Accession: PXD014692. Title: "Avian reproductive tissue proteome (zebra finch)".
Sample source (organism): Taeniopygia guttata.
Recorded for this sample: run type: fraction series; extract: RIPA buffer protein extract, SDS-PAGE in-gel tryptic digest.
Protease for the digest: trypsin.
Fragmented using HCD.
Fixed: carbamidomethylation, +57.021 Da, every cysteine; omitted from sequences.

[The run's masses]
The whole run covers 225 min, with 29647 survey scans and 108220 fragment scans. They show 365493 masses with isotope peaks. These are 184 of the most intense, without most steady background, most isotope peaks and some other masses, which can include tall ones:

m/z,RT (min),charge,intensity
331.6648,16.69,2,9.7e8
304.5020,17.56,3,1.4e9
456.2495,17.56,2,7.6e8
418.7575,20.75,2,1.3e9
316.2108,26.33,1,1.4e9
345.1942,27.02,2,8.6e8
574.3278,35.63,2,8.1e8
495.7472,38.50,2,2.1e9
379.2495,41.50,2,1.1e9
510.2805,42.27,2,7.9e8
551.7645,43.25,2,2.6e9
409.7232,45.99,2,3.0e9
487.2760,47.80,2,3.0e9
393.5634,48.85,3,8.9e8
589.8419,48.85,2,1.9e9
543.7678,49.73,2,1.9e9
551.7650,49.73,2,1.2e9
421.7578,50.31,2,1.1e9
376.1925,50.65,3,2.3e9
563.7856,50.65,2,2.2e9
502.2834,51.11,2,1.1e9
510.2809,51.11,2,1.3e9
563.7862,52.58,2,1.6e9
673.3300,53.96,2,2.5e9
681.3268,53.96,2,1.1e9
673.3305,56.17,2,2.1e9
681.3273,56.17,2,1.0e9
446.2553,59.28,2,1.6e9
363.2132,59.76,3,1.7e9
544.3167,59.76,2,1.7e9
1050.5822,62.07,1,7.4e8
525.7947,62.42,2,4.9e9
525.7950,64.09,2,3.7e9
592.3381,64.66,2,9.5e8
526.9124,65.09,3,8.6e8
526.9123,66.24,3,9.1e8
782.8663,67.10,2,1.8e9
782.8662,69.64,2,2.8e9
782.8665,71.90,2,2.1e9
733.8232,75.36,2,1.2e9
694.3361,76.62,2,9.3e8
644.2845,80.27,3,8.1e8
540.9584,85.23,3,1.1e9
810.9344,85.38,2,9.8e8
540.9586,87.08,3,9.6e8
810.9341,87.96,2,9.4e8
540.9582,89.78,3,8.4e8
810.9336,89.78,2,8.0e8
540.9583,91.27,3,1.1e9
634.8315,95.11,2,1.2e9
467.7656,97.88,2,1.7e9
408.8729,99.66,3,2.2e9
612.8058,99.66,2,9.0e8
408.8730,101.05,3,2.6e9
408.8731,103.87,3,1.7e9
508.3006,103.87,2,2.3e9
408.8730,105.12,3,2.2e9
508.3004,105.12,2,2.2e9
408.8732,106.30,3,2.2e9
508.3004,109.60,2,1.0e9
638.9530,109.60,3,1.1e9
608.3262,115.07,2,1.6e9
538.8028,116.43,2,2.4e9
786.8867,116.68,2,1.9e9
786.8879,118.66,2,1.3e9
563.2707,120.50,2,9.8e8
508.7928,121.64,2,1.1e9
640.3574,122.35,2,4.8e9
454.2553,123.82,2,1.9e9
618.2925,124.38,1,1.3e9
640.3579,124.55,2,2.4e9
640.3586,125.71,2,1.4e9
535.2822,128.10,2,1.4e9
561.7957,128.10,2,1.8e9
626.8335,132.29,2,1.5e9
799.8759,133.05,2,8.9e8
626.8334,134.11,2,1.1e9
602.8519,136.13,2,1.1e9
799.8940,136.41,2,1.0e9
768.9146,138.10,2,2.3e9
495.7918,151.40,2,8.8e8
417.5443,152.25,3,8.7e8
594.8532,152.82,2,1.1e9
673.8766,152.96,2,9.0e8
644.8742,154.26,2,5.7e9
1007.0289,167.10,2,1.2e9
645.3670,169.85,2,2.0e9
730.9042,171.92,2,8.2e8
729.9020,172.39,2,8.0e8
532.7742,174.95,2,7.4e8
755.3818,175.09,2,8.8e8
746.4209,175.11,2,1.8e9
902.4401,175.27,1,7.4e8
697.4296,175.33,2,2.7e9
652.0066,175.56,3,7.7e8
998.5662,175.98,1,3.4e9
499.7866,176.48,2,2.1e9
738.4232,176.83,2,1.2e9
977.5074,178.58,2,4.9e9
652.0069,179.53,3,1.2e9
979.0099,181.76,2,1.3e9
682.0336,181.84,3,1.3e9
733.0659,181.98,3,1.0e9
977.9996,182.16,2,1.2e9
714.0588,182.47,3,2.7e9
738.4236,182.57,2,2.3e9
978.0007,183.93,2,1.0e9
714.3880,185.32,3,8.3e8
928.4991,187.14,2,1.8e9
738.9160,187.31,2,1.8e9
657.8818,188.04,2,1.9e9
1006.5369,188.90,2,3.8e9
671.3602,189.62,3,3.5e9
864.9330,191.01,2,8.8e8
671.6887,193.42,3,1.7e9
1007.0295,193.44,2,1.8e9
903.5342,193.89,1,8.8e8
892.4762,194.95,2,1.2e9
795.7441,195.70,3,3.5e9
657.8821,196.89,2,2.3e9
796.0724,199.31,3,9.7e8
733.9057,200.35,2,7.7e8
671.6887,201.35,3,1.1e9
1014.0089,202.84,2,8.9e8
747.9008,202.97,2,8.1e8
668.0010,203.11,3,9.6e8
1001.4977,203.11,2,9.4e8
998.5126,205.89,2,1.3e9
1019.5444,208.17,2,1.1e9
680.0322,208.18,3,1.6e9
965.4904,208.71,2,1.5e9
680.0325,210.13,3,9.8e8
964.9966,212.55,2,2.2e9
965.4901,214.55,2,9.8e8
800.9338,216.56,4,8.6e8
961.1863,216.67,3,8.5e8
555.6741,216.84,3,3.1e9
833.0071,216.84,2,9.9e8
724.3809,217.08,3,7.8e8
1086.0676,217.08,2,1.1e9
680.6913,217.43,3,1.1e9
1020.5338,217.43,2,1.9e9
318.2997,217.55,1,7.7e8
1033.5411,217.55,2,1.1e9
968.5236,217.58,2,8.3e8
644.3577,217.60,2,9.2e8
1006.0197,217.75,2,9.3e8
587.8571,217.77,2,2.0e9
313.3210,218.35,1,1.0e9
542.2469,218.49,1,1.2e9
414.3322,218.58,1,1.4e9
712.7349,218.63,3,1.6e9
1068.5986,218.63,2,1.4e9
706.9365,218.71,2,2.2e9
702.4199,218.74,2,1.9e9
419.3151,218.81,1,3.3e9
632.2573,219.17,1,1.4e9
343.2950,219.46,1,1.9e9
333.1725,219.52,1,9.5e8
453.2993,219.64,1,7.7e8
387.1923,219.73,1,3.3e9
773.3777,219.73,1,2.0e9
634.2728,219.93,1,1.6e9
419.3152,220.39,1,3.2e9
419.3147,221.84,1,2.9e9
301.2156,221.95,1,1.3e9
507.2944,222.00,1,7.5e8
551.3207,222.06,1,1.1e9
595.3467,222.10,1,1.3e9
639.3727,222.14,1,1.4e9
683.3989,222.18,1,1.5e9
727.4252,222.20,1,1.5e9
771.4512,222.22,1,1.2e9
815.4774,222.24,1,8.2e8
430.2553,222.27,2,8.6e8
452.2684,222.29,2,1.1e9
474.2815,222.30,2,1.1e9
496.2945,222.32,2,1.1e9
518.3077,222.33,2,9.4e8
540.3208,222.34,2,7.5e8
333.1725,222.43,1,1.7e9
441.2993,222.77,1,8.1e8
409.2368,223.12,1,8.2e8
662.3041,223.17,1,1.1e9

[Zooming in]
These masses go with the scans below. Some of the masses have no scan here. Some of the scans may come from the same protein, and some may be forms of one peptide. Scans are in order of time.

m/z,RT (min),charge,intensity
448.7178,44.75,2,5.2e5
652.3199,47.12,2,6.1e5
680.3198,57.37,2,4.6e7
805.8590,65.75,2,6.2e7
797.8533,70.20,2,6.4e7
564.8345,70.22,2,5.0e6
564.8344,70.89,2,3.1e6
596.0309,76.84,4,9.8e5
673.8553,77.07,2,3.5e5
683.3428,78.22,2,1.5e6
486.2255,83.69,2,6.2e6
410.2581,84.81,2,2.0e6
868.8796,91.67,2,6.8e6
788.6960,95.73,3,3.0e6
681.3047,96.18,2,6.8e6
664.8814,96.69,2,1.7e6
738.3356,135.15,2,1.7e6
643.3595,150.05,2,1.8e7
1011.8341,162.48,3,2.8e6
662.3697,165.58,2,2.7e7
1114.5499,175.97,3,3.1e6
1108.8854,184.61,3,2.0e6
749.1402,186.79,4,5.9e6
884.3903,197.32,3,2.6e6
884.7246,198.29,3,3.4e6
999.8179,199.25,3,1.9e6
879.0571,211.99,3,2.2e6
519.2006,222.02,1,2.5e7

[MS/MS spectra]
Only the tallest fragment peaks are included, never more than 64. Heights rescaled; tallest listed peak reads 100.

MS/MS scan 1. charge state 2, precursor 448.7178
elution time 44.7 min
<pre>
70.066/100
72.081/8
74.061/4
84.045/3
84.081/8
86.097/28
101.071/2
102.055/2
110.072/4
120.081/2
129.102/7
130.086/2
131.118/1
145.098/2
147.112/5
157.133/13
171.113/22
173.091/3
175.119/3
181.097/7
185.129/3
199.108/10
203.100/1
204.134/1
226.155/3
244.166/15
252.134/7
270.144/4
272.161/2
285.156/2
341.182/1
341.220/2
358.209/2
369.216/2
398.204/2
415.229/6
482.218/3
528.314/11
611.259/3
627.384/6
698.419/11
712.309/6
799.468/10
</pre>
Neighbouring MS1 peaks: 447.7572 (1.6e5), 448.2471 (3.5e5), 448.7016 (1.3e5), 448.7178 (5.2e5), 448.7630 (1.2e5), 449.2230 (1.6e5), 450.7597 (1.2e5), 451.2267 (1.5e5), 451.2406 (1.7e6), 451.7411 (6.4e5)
Plausible peptides:
  ALTECFR (confidence 0.95)
Peak identities: 175.12 -> y1 | 482.22 -> y3 | 611.26 -> y4 | 712.31 -> y5 | 185.13 -> b2 | 157.13 -> a2 | 74.06 -> imm(T) | 84.05 -> imm(E-H2O) | 86.10 -> imm(L/I) | 102.06 -> imm(E) | 120.08 -> imm(F)

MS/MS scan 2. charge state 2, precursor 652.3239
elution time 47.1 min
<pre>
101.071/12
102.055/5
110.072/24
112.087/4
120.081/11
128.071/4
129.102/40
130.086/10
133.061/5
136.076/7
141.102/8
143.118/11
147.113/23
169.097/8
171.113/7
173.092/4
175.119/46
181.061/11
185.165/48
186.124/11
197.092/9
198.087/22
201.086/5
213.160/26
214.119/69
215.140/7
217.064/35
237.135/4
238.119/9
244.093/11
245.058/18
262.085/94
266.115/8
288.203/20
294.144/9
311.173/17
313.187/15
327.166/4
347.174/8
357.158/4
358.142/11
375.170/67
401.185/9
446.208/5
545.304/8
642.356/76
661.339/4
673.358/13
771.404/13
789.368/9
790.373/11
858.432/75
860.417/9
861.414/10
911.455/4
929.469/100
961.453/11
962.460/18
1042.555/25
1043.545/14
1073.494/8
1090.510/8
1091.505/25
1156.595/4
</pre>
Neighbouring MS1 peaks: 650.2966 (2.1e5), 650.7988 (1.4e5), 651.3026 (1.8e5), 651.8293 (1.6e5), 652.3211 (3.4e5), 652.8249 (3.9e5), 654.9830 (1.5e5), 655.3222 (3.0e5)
Plausible peptides:
  M[Oxidation]NLASEPQEIR (confidence 0.90)
Peak identities: 175.12 -> y1 | 288.20 -> y2 | 545.30 -> y4 | 642.36 -> y5 | 771.40 -> y6 | 858.43 -> y7 | 929.47 -> y8 | 1042.56 -> y9 | 1156.60 -> y10 | 262.09 -> b2 | 375.17 -> b3 | 446.21 -> b4 | 911.46 -> y8-H2O | 198.09 -> b2-CH4SO | 245.06 -> b2-NH3 | 311.17 -> b3-CH4SO | 357.16 -> b3-H2O | 358.14 -> b3-NH3 | 347.17 -> a3 | 101.07 -> imm(Q) | 102.06 -> imm(E) | 112.09 -> imm(R-NH3)

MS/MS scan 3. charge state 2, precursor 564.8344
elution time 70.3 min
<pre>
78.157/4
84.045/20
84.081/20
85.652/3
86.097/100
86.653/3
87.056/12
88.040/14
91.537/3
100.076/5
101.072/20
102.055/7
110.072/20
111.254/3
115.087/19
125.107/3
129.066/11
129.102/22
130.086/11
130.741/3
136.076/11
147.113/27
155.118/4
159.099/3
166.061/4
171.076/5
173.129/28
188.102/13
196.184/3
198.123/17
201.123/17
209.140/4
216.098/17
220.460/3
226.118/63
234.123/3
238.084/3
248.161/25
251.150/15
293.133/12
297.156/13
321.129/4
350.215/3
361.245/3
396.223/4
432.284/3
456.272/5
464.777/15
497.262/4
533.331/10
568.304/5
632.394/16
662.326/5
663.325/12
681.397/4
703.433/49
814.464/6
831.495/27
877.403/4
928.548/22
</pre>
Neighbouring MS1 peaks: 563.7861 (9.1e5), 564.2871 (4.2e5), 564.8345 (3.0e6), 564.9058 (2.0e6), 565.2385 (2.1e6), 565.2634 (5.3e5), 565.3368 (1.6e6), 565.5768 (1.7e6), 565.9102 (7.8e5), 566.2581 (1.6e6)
Plausible peptides:
  LSPQAVTAITK (confidence 0.99)
Peak identities: 147.11 -> y1 | 248.16 -> y2 | 361.25 -> y3 | 432.28 -> y4 | 533.33 -> y5 | 632.39 -> y6 | 703.43 -> y7 | 831.50 -> y8 | 928.55 -> y9 | 464.78 -> y9^2 | 201.12 -> b2 | 129.10 -> y1-H2O | 130.09 -> y1-NH3 | 814.46 -> y8-NH3 | 456.27 -> y9-NH3^2 | 173.13 -> a2 | 198.12 -> int PQ-CO | 226.12 -> int PQ | 297.16 -> int PQA | 396.22 -> int PQAV | 84.05 -> imm(Q-NH3) | 84.08 -> imm(K-NH3) | 86.10 -> imm(L/I) | 101.07 -> imm(Q)

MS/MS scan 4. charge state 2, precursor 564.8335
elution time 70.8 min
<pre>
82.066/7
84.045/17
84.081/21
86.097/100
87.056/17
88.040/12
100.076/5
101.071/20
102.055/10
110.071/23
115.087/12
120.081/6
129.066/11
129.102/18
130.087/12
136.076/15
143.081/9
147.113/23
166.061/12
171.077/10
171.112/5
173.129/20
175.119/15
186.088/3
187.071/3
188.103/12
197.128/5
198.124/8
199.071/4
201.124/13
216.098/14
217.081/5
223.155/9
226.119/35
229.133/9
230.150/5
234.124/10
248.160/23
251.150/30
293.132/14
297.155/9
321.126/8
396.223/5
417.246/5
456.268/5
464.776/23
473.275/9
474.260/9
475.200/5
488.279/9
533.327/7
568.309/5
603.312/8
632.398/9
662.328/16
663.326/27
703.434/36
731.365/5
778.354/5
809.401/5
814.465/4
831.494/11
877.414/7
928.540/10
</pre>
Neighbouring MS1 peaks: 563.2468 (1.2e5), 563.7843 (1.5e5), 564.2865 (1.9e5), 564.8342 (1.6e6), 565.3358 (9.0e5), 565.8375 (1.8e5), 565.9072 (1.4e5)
The same precursor as scan 3. Recurring here: that scan's y1, y2, y5, y6, y7, y8, y9 and y9^2.
Plausible peptides:
  LSPQAVTAITK (confidence 0.99)
Peak identities: 147.11 -> y1 | 248.16 -> y2 | 533.33 -> y5 | 632.40 -> y6 | 703.43 -> y7 | 831.49 -> y8 | 928.54 -> y9 | 464.78 -> y9^2 | 201.12 -> b2 | 129.10 -> y1-H2O | 130.09 -> y1-NH3 | 230.15 -> y2-H2O | 814.47 -> y8-NH3 | 456.27 -> y9-NH3^2 | 173.13 -> a2 | 297.16 -> int PQA | 396.22 -> int PQAV | 568.31 -> int PQAVTA | 84.05 -> imm(Q-NH3) | 84.08 -> imm(K-NH3) | 86.10 -> imm(L/I) | 101.07 -> imm(Q)

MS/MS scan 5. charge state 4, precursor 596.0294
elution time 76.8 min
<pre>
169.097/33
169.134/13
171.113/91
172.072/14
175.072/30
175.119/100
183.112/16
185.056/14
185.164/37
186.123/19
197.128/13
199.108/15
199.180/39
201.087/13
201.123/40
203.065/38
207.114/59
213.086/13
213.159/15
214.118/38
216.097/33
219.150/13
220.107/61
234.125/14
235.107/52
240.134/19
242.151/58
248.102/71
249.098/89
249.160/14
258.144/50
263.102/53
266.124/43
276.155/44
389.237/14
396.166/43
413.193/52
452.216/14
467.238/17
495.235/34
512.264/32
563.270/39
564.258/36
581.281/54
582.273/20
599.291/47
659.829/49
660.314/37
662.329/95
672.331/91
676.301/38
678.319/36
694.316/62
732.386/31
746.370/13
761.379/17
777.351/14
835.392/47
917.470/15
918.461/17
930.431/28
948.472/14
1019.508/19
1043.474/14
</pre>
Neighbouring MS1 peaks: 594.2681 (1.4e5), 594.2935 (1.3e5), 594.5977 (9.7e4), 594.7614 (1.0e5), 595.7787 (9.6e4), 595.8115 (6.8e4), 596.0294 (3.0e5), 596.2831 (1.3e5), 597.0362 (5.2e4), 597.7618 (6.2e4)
Plausible peptides:
  QHFVSFDSDGSGTVDRQELEK (confidence 0.90)
Peak identities: 276.16 -> y2 | 389.24 -> y3 | 917.47 -> y7 | 659.83 -> y12^2 | 266.12 -> b2 | 413.19 -> b3 | 512.26 -> b4 | 599.29 -> b5 | 746.37 -> b6 | 258.14 -> y2-H2O | 249.10 -> b2-NH3 | 396.17 -> b3-NH3 | 495.24 -> b4-NH3 | 581.28 -> b5-H2O | 582.27 -> b5-NH3

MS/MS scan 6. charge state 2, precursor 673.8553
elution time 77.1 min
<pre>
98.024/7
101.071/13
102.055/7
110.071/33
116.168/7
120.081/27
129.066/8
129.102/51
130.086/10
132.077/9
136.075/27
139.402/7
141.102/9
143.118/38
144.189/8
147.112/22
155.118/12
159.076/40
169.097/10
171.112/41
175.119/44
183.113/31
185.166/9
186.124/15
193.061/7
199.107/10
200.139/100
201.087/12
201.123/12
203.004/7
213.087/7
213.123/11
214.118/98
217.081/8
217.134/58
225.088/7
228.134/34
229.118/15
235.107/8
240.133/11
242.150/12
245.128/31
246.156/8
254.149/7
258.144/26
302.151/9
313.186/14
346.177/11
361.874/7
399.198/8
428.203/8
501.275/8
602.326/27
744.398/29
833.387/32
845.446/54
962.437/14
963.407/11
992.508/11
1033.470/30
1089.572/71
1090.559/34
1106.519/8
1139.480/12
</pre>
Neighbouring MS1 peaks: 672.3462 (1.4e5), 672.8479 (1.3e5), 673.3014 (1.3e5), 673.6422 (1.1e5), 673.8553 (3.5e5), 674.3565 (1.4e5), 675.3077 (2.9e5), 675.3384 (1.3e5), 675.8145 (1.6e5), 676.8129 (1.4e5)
Plausible peptides:
  SAVPFTAATASAPR (confidence 0.99)
Peak identities: 175.12 -> y1 | 501.28 -> y5 | 602.33 -> y6 | 744.40 -> y8 | 845.45 -> y9 | 992.51 -> y10 | 1089.57 -> y11 | 159.08 -> b2 | 258.14 -> b3 | 240.13 -> b3-H2O | 346.18 -> int PFT | 120.08 -> imm(F)
Another precursor seems to contribute: VNVAECGGEALAR, charge 2, m/z 673.33; its peaks: 214.12 -> b2 | 246.16 -> y2 | 313.19 -> b3 | 833.39 -> y8 | 962.44 -> y9 | 1033.47 -> y10

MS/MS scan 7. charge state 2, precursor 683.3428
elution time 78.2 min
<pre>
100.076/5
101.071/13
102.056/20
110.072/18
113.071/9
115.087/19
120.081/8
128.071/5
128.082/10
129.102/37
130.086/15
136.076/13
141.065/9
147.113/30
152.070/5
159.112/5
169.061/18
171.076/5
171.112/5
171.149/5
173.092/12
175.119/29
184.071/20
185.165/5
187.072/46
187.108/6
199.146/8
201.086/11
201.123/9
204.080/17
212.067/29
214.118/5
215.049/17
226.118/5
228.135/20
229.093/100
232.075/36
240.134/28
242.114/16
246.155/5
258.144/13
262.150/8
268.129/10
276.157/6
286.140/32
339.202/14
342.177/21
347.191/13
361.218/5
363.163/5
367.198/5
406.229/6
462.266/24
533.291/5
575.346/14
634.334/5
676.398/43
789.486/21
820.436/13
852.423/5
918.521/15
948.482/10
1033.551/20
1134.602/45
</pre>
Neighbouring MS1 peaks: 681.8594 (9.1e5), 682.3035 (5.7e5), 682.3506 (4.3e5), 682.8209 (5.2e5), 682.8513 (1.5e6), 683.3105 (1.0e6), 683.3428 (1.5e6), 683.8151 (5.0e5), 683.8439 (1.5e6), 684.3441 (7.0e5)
Plausible peptides:
  ACTDELTLTVSR (confidence 0.90)
Peak identities: 175.12 -> y1 | 262.15 -> y2 | 361.22 -> y3 | 462.27 -> y4 | 575.35 -> y5 | 676.40 -> y6 | 789.49 -> y7 | 918.52 -> y8 | 1033.55 -> y9 | 1134.60 -> y10 | 232.08 -> b2 | 204.08 -> a2 | 102.06 -> imm(E)

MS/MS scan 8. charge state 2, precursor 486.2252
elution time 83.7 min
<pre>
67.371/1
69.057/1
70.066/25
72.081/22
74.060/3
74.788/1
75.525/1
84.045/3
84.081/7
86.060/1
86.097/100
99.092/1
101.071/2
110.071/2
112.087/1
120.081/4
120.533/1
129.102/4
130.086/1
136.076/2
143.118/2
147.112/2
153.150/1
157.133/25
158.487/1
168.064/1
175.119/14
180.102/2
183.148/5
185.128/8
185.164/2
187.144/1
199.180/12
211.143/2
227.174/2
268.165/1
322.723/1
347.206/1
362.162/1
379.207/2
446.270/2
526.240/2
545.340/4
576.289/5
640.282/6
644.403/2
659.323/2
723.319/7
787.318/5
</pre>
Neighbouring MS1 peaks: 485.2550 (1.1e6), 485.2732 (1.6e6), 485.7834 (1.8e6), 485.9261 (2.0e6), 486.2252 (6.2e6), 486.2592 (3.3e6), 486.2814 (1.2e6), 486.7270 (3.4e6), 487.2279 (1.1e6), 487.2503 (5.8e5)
Plausible peptides:
  ALM[Oxidation]NM[Oxidation]GFR (confidence 0.99)
Peak identities: 175.12 -> y1 | 379.21 -> y3 | 526.24 -> y4 | 640.28 -> y5 | 787.32 -> y6 | 185.13 -> b2 | 576.29 -> y5-CH4SO | 723.32 -> y6-CH4SO | 268.17 -> b3-CH4SO | 157.13 -> a2 | 86.10 -> imm(L/I) | 112.09 -> imm(R-NH3) | 120.08 -> imm(F)

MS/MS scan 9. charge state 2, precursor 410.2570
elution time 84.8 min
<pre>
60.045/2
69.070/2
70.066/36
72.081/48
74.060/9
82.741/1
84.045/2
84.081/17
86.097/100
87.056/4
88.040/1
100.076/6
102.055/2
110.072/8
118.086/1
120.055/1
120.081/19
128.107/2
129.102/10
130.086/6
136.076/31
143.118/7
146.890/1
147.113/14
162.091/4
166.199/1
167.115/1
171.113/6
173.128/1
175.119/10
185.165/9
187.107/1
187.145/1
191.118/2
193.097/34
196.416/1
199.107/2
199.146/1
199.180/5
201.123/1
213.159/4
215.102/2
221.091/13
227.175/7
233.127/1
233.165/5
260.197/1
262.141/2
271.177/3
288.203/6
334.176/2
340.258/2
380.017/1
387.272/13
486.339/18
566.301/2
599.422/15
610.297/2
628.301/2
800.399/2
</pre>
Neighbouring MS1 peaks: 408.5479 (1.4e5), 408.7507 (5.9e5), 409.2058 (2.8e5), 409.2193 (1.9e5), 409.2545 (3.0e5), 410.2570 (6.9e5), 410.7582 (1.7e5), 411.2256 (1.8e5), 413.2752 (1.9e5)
Plausible peptides:
  GYLVVLR (confidence 0.98)
Peak identities: 175.12 -> y1 | 288.20 -> y2 | 387.27 -> y3 | 486.34 -> y4 | 599.42 -> y5 | 221.09 -> b2 | 334.18 -> b3 | 271.18 -> y2-NH3 | 193.10 -> a2 | 185.17 -> int LV-CO | 213.16 -> int LV | 72.08 -> imm(V) | 86.10 -> imm(L/I) | 136.08 -> imm(Y)

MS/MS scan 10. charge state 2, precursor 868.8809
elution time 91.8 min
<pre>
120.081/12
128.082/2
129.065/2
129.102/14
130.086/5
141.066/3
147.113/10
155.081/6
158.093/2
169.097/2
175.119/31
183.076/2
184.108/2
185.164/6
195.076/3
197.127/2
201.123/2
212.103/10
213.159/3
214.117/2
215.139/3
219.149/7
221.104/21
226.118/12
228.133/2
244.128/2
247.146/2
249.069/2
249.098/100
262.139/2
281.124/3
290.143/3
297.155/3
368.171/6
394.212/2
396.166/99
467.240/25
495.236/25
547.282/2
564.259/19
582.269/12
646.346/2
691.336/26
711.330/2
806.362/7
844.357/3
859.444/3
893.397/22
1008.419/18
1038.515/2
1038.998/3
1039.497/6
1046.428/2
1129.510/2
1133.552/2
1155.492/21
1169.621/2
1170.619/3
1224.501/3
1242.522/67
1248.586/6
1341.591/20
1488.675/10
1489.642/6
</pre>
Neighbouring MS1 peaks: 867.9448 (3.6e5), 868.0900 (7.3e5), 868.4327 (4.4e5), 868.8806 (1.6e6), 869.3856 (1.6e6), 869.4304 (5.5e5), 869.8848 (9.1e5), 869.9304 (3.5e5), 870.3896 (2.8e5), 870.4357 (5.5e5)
Plausible peptides:
  [Gln->pyro-Glu]-QHFVSFDSDGSGTVDR (confidence 0.99)
Peak identities: 175.12 -> y1 | 290.14 -> y2 | 547.28 -> y5 | 691.34 -> y7 | 806.36 -> y8 | 893.40 -> y9 | 1008.42 -> y10 | 1155.49 -> y11 | 1242.52 -> y12 | 1341.59 -> y13 | 1488.68 -> y14 | 249.10 -> b2 | 396.17 -> b3 | 495.24 -> b4 | 582.27 -> b5 | 844.36 -> b7 | 1046.43 -> b9 | 158.09 -> y1-NH3 | 1224.50 -> y12-H2O | 564.26 -> b5-H2O | 711.33 -> b6-H2O | 221.10 -> a2 | 368.17 -> a3 | 467.24 -> a4 | 201.12 -> int TV | 219.15 -> int FV-CO | 247.15 -> int FV | 120.08 -> imm(F)

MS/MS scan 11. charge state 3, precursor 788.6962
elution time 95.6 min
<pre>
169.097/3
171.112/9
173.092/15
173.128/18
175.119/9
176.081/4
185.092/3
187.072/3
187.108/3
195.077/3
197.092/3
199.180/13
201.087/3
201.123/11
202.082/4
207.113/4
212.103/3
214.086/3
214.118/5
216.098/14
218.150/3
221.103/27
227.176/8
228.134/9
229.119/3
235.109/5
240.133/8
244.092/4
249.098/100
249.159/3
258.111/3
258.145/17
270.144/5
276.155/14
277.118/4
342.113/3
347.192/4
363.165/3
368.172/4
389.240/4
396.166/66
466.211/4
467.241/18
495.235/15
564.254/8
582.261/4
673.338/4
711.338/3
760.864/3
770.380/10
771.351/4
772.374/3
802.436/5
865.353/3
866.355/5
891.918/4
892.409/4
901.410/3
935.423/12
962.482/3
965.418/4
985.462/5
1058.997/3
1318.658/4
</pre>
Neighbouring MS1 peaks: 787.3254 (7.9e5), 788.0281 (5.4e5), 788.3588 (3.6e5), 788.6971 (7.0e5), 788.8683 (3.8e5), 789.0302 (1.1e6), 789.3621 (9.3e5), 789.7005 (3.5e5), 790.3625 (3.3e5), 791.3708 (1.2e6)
Relative to scan 5, this peptide measures about 17.02 Da lighter. Recurring here: scan 5's y2 and y3. Shifted by that mass: that scan's b2 to 249.10, b3 to 396.17, b4 to 495.24, b5 to 582.26.
Plausible peptides:
  [Gln->pyro-Glu]-QHFVSFDSDGSGTVDRQELEK (confidence 0.90)
Peak identities: 276.16 -> y2 | 389.24 -> y3 | 802.44 -> y6 | 1318.66 -> y12 | 760.86 -> y14^2 | 891.92 -> y16^2 | 935.42 -> y17^2 | 249.10 -> b2 | 396.17 -> b3 | 495.24 -> b4 | 582.26 -> b5 | 258.15 -> y2-H2O | 564.25 -> b5-H2O | 221.10 -> a2 | 368.17 -> a3 | 467.24 -> a4 | 169.10 -> int VS-H2O | 173.13 -> int TV-CO | 187.11 -> int VS | 201.12 -> int TV | 202.08 -> int GSG | 207.11 -> int SF-CO | 235.11 -> int SF | 258.11 -> int QE

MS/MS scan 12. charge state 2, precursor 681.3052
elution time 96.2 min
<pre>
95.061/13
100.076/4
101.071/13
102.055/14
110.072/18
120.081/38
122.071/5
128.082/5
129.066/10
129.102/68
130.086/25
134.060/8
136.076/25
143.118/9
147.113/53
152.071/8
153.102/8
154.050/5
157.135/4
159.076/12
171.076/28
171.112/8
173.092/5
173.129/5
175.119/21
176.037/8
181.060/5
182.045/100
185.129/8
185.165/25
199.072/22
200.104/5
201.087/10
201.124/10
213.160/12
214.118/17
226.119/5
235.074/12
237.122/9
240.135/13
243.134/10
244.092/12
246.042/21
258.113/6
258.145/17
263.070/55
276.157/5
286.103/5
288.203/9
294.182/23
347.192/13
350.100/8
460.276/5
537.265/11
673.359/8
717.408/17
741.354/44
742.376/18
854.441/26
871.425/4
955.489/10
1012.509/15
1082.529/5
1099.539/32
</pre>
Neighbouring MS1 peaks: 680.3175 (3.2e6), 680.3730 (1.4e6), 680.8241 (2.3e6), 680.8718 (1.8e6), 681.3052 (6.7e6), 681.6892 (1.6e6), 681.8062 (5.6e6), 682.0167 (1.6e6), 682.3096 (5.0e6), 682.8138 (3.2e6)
Plausible peptides:
  DM[Oxidation]SGTLGFNEFK (confidence 0.99)
Peak identities: 147.11 -> y1 | 294.18 -> y2 | 537.27 -> y4 | 741.35 -> y6 | 854.44 -> y7 | 955.49 -> y8 | 1012.51 -> y9 | 1099.54 -> y10 | 263.07 -> b2 | 350.10 -> b3 | 129.10 -> y1-H2O | 130.09 -> y1-NH3 | 1082.53 -> y10-NH3 | 199.07 -> b2-CH4SO | 286.10 -> b3-CH4SO | 235.07 -> a2 | 102.06 -> imm(E) | 120.08 -> imm(F)

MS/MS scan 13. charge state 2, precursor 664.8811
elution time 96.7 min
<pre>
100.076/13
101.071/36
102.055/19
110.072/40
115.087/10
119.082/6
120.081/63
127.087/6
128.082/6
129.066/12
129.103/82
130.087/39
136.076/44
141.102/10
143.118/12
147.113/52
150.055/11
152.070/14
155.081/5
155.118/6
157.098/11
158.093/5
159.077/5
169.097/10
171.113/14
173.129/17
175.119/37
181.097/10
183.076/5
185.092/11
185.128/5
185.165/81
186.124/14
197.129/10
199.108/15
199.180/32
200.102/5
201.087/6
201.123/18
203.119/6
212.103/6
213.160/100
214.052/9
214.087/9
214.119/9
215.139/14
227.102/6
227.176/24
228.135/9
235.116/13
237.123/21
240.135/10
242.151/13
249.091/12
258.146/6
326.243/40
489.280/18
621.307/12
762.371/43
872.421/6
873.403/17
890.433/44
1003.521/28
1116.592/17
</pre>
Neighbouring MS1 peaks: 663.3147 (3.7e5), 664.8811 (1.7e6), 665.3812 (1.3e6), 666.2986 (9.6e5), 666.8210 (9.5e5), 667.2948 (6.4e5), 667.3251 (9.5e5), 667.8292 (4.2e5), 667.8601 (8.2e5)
Plausible peptides:
  VLLLQGTDSLNR (confidence 0.99)
Peak identities: 175.12 -> y1 | 489.28 -> y4 | 762.37 -> y7 | 890.43 -> y8 | 1003.52 -> y9 | 1116.59 -> y10 | 213.16 -> b2 | 326.24 -> b3 | 158.09 -> y1-NH3 | 872.42 -> y8-H2O | 873.40 -> y8-NH3 | 185.17 -> a2 | 101.07 -> imm(Q)

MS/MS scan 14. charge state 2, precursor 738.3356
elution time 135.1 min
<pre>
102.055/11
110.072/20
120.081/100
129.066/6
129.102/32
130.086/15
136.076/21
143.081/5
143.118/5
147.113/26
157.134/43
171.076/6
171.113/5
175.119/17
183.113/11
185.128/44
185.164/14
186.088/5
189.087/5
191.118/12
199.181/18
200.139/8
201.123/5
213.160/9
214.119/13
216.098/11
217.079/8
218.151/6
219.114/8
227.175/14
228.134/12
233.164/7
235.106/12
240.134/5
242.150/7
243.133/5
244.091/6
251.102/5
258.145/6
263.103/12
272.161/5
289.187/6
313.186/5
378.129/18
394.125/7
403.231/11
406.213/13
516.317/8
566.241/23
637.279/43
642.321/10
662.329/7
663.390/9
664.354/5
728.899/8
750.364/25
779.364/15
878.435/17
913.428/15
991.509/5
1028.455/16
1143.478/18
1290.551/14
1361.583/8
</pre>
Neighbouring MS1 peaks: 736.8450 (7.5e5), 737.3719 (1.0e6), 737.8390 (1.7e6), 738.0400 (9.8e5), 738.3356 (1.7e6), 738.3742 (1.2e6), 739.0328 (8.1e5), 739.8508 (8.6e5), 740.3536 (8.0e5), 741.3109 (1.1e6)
Plausible peptides:
  IAFDDYIACCVK isolated at M+1 (confidence 0.99)
Peak identities: 147.11 -> y1 | 406.21 -> y3 | 566.24 -> y4 | 637.28 -> y5 | 750.36 -> y6 | 913.43 -> y7 | 1028.46 -> y8 | 1143.48 -> y9 | 1290.55 -> y10 | 1361.58 -> y11 | 185.13 -> b2 | 129.10 -> y1-H2O | 130.09 -> y1-NH3 | 157.13 -> a2 | 191.12 -> int AF-CO | 219.11 -> int AF | 235.11 -> int FD-CO | 263.10 -> int FD | 378.13 -> int FDD | 394.13 -> int DDY | 120.08 -> imm(F) | 136.08 -> imm(Y)

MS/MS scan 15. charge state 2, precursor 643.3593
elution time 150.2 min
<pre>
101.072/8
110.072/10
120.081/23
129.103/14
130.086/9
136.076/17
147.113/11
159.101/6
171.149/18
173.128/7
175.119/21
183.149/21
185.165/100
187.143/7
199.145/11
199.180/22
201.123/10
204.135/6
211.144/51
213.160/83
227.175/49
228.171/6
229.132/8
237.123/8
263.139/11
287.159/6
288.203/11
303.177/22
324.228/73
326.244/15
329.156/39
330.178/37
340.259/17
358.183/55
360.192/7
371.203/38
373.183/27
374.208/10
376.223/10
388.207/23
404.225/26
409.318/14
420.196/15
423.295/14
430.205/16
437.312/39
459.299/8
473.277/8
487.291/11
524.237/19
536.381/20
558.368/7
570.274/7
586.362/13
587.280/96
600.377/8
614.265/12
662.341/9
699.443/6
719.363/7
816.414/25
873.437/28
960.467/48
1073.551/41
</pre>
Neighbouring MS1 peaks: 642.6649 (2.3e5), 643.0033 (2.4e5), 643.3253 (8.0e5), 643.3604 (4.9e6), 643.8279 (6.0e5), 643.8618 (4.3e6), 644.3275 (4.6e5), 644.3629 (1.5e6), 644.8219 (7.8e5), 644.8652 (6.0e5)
Plausible peptides:
  IVLSGPGPWGFR (confidence 0.99)
Peak identities: 175.12 -> y1 | 662.34 -> y5 | 719.36 -> y6 | 816.41 -> y7 | 873.44 -> y8 | 960.47 -> y9 | 1073.55 -> y10 | 213.16 -> b2 | 326.24 -> b3 | 185.17 -> a2 | 120.08 -> imm(F)

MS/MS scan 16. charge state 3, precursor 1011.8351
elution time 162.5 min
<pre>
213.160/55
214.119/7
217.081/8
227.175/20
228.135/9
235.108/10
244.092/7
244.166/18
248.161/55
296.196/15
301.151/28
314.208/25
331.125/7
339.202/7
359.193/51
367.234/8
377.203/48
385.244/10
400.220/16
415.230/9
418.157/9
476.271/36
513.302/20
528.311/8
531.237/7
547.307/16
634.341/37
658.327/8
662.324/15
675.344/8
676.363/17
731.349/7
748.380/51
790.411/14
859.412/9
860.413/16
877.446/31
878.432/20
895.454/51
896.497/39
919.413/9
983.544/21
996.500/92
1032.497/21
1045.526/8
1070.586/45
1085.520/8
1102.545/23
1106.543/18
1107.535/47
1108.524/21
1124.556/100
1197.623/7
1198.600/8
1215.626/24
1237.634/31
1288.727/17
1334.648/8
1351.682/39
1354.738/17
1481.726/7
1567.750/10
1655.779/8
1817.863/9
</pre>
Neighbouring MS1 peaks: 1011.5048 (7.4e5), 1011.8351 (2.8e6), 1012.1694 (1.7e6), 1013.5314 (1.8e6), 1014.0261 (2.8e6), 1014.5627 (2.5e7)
Plausible peptides:
  VITAQYNSPAGLYSSENIQTFNSAVETK isolated at M+1 (confidence 0.99)
Peak identities: 248.16 -> y2 | 377.20 -> y3 | 476.27 -> y4 | 547.31 -> y5 | 634.34 -> y6 | 748.38 -> y7 | 895.45 -> y8 | 996.50 -> y9 | 1124.56 -> y10 | 1237.63 -> y11 | 1351.68 -> y12 | 1567.75 -> y14 | 1817.86 -> y16 | 213.16 -> b2 | 314.21 -> b3 | 385.24 -> b4 | 513.30 -> b5 | 676.36 -> b6 | 790.41 -> b7 | 877.45 -> b8 | 1045.53 -> b10 | 1102.55 -> b11 | 1215.63 -> b12 | 359.19 -> y3-H2O | 731.35 -> y7-NH3 | 878.43 -> y8-NH3 | 1106.54 -> y10-H2O | 1107.54 -> y10-NH3 | 1334.65 -> y12-NH3 | 296.20 -> b3-H2O | 367.23 -> b4-H2O | 860.41 -> b8-NH3 | 1085.52 -> b11-NH3 | 1197.62 -> b12-H2O | 1198.60 -> b12-NH3 | 217.08 -> int SE | 228.14 -> int NI | 244.09 -> int EN | 301.15 -> int TAQ | 331.13 -> int SEN | 339.20 -> int PAGL | 418.16 -> int SSEN

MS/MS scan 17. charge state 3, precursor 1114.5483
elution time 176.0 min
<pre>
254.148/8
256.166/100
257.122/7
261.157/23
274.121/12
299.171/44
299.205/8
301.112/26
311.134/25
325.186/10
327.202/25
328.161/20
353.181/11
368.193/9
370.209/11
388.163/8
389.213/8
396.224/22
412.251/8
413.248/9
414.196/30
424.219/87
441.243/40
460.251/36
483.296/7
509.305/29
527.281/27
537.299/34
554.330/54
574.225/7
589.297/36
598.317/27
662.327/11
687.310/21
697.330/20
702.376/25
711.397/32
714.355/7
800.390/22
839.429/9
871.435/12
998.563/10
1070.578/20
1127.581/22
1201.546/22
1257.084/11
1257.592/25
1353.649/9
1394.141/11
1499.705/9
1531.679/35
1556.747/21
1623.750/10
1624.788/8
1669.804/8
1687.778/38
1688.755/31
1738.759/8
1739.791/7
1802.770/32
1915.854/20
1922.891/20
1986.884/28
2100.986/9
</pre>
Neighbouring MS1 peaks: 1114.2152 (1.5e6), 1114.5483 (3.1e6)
Plausible peptides:
  AAIANLCIGDQ[Deamidated]IIAIDGVNTDNM[Oxidation]THLEAQNK isolated at M+1 (confidence 0.55)
  AAIANLCIGDQIIAIDGVNTDNM[Oxidation]THLEAQNK isolated at M+2 (confidence 0.30)
Peak identities, assuming the first: 261.16 -> y2 | 389.21 -> y3 | 460.25 -> y4 | 589.30 -> y5 | 702.38 -> y6 | 839.43 -> y7 | 1201.55 -> y10 | 1531.68 -> y13 | 1687.78 -> y15 | 1802.77 -> y16 | 1915.85 -> y17 | 1986.88 -> y18 | 1257.59 -> y23^2 | 1394.14 -> y25^2 | 256.17 -> b3 | 327.20 -> b4 | 441.24 -> b5 | 554.33 -> b6 | 714.36 -> b7 | 424.22 -> b5-NH3 | 537.30 -> b6-NH3 | 697.33 -> b7-NH3 | 299.21 -> a4 | 413.25 -> a5 | 274.12 -> int LC | 299.17 -> int IAN | 370.21 -> int AIAN | 388.16 -> int NLC | 412.25 -> int IANL

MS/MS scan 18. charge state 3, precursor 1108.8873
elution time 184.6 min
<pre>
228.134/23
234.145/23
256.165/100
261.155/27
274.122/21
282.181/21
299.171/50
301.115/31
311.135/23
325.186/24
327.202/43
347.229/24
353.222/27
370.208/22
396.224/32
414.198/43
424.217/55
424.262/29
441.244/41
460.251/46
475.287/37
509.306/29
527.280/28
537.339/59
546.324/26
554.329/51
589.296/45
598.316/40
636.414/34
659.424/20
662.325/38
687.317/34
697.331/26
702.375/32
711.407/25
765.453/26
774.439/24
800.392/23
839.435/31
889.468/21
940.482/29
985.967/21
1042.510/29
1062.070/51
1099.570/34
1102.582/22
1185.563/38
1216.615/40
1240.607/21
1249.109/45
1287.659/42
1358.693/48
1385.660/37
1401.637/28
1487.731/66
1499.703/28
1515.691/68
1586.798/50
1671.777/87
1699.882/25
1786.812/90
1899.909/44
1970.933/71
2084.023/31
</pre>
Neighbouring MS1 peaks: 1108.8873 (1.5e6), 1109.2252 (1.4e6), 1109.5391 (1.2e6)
Plausible peptides:
  AAIANLCIGDQIIAIDGVNTDNMTHLEAQNK isolated at M+1 (confidence 0.99)
Peak identities: 261.16 -> y2 | 460.25 -> y4 | 589.30 -> y5 | 702.38 -> y6 | 839.44 -> y7 | 940.48 -> y8 | 1185.56 -> y10 | 1401.64 -> y12 | 1515.69 -> y13 | 1671.78 -> y15 | 1786.81 -> y16 | 1899.91 -> y17 | 1970.93 -> y18 | 985.97 -> y18^2 | 2084.02 -> y19 | 1042.51 -> y19^2 | 1249.11 -> y23^2 | 1385.66 -> y25^2 | 256.17 -> b3 | 327.20 -> b4 | 441.24 -> b5 | 554.33 -> b6 | 1240.61 -> y23-NH3^2 | 424.22 -> b5-NH3 | 697.33 -> b7-NH3 | 228.13 -> int NL | 274.12 -> int LC | 299.17 -> int IAN | 301.12 -> int GDQ | 370.21 -> int AIAN | 414.20 -> int IGDQ

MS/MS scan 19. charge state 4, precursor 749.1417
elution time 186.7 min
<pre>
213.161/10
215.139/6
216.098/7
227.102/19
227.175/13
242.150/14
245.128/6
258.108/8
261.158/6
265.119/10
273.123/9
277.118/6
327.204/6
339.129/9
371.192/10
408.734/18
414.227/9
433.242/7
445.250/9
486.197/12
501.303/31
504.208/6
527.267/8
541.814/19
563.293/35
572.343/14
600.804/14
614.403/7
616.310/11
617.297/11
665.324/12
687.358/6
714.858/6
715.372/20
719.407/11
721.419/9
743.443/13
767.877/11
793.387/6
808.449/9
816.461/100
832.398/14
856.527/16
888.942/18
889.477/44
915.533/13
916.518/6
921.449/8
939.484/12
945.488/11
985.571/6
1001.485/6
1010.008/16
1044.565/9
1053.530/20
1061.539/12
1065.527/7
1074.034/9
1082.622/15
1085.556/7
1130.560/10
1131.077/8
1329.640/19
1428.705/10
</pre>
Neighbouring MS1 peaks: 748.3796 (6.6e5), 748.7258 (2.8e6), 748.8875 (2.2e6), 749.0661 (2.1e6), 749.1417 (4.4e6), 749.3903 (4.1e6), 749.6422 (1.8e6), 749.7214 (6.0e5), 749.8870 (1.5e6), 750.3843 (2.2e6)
Plausible peptides:
  QSASFLVLQEILESEEKGDPTKPSGFR isolated at M+1 (confidence 0.90)
Peak identities: 563.29 -> y5 | 889.48 -> y8 | 445.25 -> y8^2 | 1061.54 -> y10 | 767.88 -> y14^2 | 832.40 -> y15^2 | 888.94 -> y16^2 | 945.49 -> y17^2 | 1010.01 -> y18^2 | 1074.03 -> y19^2 | 216.10 -> b2 | 1001.49 -> y18-NH3^2 | 1065.53 -> y19-NH3^2 | 504.21 -> b5-NH3 | 616.31 -> b6-H2O | 617.30 -> b6-NH3 | 715.37 -> b7-H2O | 1085.56 -> b10-H2O | 327.20 -> int PTK | 371.19 -> int LQE

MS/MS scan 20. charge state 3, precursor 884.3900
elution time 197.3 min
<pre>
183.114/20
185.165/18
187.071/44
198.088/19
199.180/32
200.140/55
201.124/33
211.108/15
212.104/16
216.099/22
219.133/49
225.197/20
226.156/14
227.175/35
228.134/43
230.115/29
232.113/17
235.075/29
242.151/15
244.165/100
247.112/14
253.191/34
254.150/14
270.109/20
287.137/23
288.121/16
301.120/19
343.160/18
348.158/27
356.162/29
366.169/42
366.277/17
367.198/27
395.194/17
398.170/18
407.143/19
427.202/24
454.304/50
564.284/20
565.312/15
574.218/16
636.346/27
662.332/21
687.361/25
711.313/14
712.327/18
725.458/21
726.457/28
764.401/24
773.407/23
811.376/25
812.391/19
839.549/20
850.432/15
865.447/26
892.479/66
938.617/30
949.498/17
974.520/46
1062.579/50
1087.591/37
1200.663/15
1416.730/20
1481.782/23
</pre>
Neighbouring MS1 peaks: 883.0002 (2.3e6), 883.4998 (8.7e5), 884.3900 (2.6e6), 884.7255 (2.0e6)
Plausible peptides:
  DATQQGFVNFHYDDFIQCVM[Oxidation]SI (confidence 0.60)
Peak identities: 219.13 -> y2 | 366.17 -> y3 | 187.07 -> b2 | 288.12 -> b3 | 201.12 -> y2-H2O | 348.16 -> y3-H2O | 270.11 -> b3-H2O | 398.17 -> b4-H2O

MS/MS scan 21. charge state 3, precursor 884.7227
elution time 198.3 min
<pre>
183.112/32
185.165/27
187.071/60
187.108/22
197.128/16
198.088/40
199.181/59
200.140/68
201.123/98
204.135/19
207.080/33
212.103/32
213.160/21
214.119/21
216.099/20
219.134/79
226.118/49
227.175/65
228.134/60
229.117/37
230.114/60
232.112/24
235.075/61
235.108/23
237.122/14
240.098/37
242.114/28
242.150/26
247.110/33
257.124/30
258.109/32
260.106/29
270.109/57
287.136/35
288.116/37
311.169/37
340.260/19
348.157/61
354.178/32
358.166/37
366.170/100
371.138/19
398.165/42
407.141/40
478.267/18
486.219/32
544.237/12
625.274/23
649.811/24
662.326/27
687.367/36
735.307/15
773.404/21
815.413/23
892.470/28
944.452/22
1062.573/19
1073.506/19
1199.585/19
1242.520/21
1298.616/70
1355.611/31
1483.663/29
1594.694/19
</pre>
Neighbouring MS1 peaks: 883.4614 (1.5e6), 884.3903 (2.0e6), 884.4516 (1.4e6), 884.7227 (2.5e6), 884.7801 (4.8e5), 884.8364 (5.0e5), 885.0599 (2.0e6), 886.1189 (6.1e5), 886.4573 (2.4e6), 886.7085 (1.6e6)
Plausible peptides:
  DATQQGFVNFHYDDFIQCVM[Oxidation]SI isolated at M+1 (confidence 0.85)
  DATQQGFVN[Deamidated]FHYDDFIQCVM[Oxidation]SI (confidence 0.05)
Peak identities, assuming the first: 219.13 -> y2 | 366.17 -> y3 | 625.27 -> y5 | 187.07 -> b2 | 288.12 -> b3 | 544.24 -> b5 | 201.12 -> y2-H2O | 348.16 -> y3-H2O | 270.11 -> b3-H2O | 398.17 -> b4-H2O | 407.14 -> int CVM[Oxidation]

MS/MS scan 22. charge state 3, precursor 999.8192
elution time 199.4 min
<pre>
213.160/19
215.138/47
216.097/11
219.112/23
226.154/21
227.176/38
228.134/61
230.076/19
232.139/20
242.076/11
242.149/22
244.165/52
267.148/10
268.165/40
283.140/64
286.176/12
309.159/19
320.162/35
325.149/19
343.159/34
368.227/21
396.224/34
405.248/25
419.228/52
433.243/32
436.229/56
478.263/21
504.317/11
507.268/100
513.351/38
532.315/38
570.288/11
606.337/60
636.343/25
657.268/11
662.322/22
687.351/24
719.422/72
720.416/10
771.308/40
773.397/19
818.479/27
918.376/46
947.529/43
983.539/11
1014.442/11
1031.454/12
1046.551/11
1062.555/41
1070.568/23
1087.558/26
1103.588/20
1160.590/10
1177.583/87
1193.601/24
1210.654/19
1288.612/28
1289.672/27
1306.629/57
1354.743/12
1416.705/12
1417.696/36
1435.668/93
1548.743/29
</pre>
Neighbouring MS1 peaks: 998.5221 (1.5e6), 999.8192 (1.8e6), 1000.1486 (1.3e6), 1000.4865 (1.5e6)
Plausible peptides:
  ITAFVPNDGCLNFIEEN[Deamidated]DEVLVAGFGR (confidence 0.99)
Peak identities: 232.14 -> y2 | 436.23 -> y4 | 507.27 -> y5 | 606.34 -> y6 | 719.42 -> y7 | 818.48 -> y8 | 947.53 -> y9 | 1062.56 -> y10 | 1177.58 -> y11 | 1306.63 -> y12 | 1435.67 -> y13 | 1548.74 -> y14 | 215.14 -> b2 | 286.18 -> b3 | 433.24 -> b4 | 532.32 -> b5 | 1288.61 -> y12-H2O | 268.17 -> b3-H2O | 405.25 -> a4 | 504.32 -> a5 | 213.16 -> int VL | 219.11 -> int AF | 228.13 -> int LN | 230.08 -> int ND | 320.16 -> int TAF | 419.23 -> int TAFV | 657.27 -> int PNDGCL

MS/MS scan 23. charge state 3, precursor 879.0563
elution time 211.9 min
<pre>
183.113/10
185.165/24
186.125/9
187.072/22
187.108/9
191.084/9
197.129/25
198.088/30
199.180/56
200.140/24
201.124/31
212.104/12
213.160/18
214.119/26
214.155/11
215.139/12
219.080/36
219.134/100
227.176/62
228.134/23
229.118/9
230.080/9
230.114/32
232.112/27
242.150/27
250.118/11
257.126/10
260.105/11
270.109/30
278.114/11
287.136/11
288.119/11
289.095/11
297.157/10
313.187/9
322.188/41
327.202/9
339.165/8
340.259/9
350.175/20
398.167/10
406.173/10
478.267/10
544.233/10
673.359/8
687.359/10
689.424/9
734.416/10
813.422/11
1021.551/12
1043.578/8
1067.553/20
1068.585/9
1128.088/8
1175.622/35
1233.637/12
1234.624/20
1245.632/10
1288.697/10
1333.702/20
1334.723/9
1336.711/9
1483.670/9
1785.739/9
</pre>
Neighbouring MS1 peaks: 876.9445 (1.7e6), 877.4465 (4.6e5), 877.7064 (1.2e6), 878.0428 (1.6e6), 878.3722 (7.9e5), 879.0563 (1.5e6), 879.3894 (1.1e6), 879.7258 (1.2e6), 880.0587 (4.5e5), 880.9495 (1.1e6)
Plausible peptides:
  DATQQGFVNFHYDDFIQCVMSI (confidence 0.90)
Peak identities: 219.13 -> y2 | 350.18 -> y3 | 187.07 -> b2 | 288.12 -> b3 | 544.23 -> b5 | 1785.74 -> b15 | 201.12 -> y2-H2O | 270.11 -> b3-H2O | 398.17 -> b4-H2O

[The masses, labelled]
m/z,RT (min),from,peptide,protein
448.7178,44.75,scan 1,ALTECFR,Putative sorcin transcript variant 1 (B5G0R1)
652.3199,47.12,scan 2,M[Oxidation]NLASEPQEIR,PDLIM1
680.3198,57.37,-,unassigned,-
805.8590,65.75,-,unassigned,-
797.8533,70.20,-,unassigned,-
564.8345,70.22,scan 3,LSPQAVTAITK,Putative sorcin transcript variant 1 (B5G0R1)
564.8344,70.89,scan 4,LSPQAVTAITK,Putative sorcin transcript variant 1 (B5G0R1)
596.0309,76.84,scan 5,QHFVSFDSDGSGTVDRQELEK,Putative sorcin transcript variant 1 (B5G0R1)
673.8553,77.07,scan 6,SAVPFTAATASAPR,PDLIM1
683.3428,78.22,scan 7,ACTDELTLTVSR,PDLIM1
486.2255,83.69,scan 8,ALM[Oxidation]NM[Oxidation]GFR,Putative sorcin transcript variant 1 (B5G0R1)
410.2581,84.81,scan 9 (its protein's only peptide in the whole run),GYLVVLR,Essential for reactive oxygen species protein (H0ZBE6) (rests on one peptide)
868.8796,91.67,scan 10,[Gln->pyro-Glu]-QHFVSFDSDGSGTVDR,Putative sorcin transcript variant 1 (B5G0R1)
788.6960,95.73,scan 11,[Gln->pyro-Glu]-QHFVSFDSDGSGTVDRQELEK,Putative sorcin transcript variant 1 (B5G0R1)
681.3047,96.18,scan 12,DM[Oxidation]SGTLGFNEFK,Putative sorcin transcript variant 1 (B5G0R1)
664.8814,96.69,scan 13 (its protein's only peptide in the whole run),VLLLQGTDSLNR,VTI1B (rests on one peptide)
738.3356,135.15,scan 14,IAFDDYIACCVK isolated at M+1,Putative sorcin transcript variant 1 (B5G0R1)
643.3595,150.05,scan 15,IVLSGPGPWGFR,PDLIM1
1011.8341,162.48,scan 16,VITAQYNSPAGLYSSENIQTFNSAVETK isolated at M+1,PDLIM1
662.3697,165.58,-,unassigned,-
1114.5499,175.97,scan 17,AAIANLCIGDQ[Deamidated]IIAIDGVNTDNM[Oxidation]THLEAQNK isolated at M+1 (uncertain),PDLIM1
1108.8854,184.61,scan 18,AAIANLCIGDQIIAIDGVNTDNMTHLEAQNK isolated at M+1,PDLIM1
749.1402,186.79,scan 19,QSASFLVLQEILESEEKGDPTKPSGFR isolated at M+1,PDLIM1
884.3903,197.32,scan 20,DATQQGFVNFHYDDFIQCVM[Oxidation]SI (uncertain),"Putative sorcin transcript variant 1 (B5G0R1), if the peptide is right"
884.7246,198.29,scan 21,DATQQGFVNFHYDDFIQCVM[Oxidation]SI isolated at M+1,Putative sorcin transcript variant 1 (B5G0R1)
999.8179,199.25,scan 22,ITAFVPNDGCLNFIEEN[Deamidated]DEVLVAGFGR,RPS23
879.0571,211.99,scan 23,DATQQGFVNFHYDDFIQCVMSI,Putative sorcin transcript variant 1 (B5G0R1)
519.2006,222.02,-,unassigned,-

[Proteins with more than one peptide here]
- Scans 1, 3, 4, 5, 8, 10, 11, 12, 14, 21 and 23: 8 peptides of Putative sorcin transcript variant 1 (B5G0R1). These scans cover residues 84-95, 106-145, 153-164, 167-173 and 176-197 of its 197 residues. Scan 20 may belong here too.
- Scans 2, 6, 7, 15, 16, 17, 18 and 19: 7 peptides of PDZ and LIM domain 1 (PDLIM1, A0A674HLG4). These scans cover residues 6-17, 39-69, 72-83, 104-114, 123-164 and 210-236 of its 327 residues.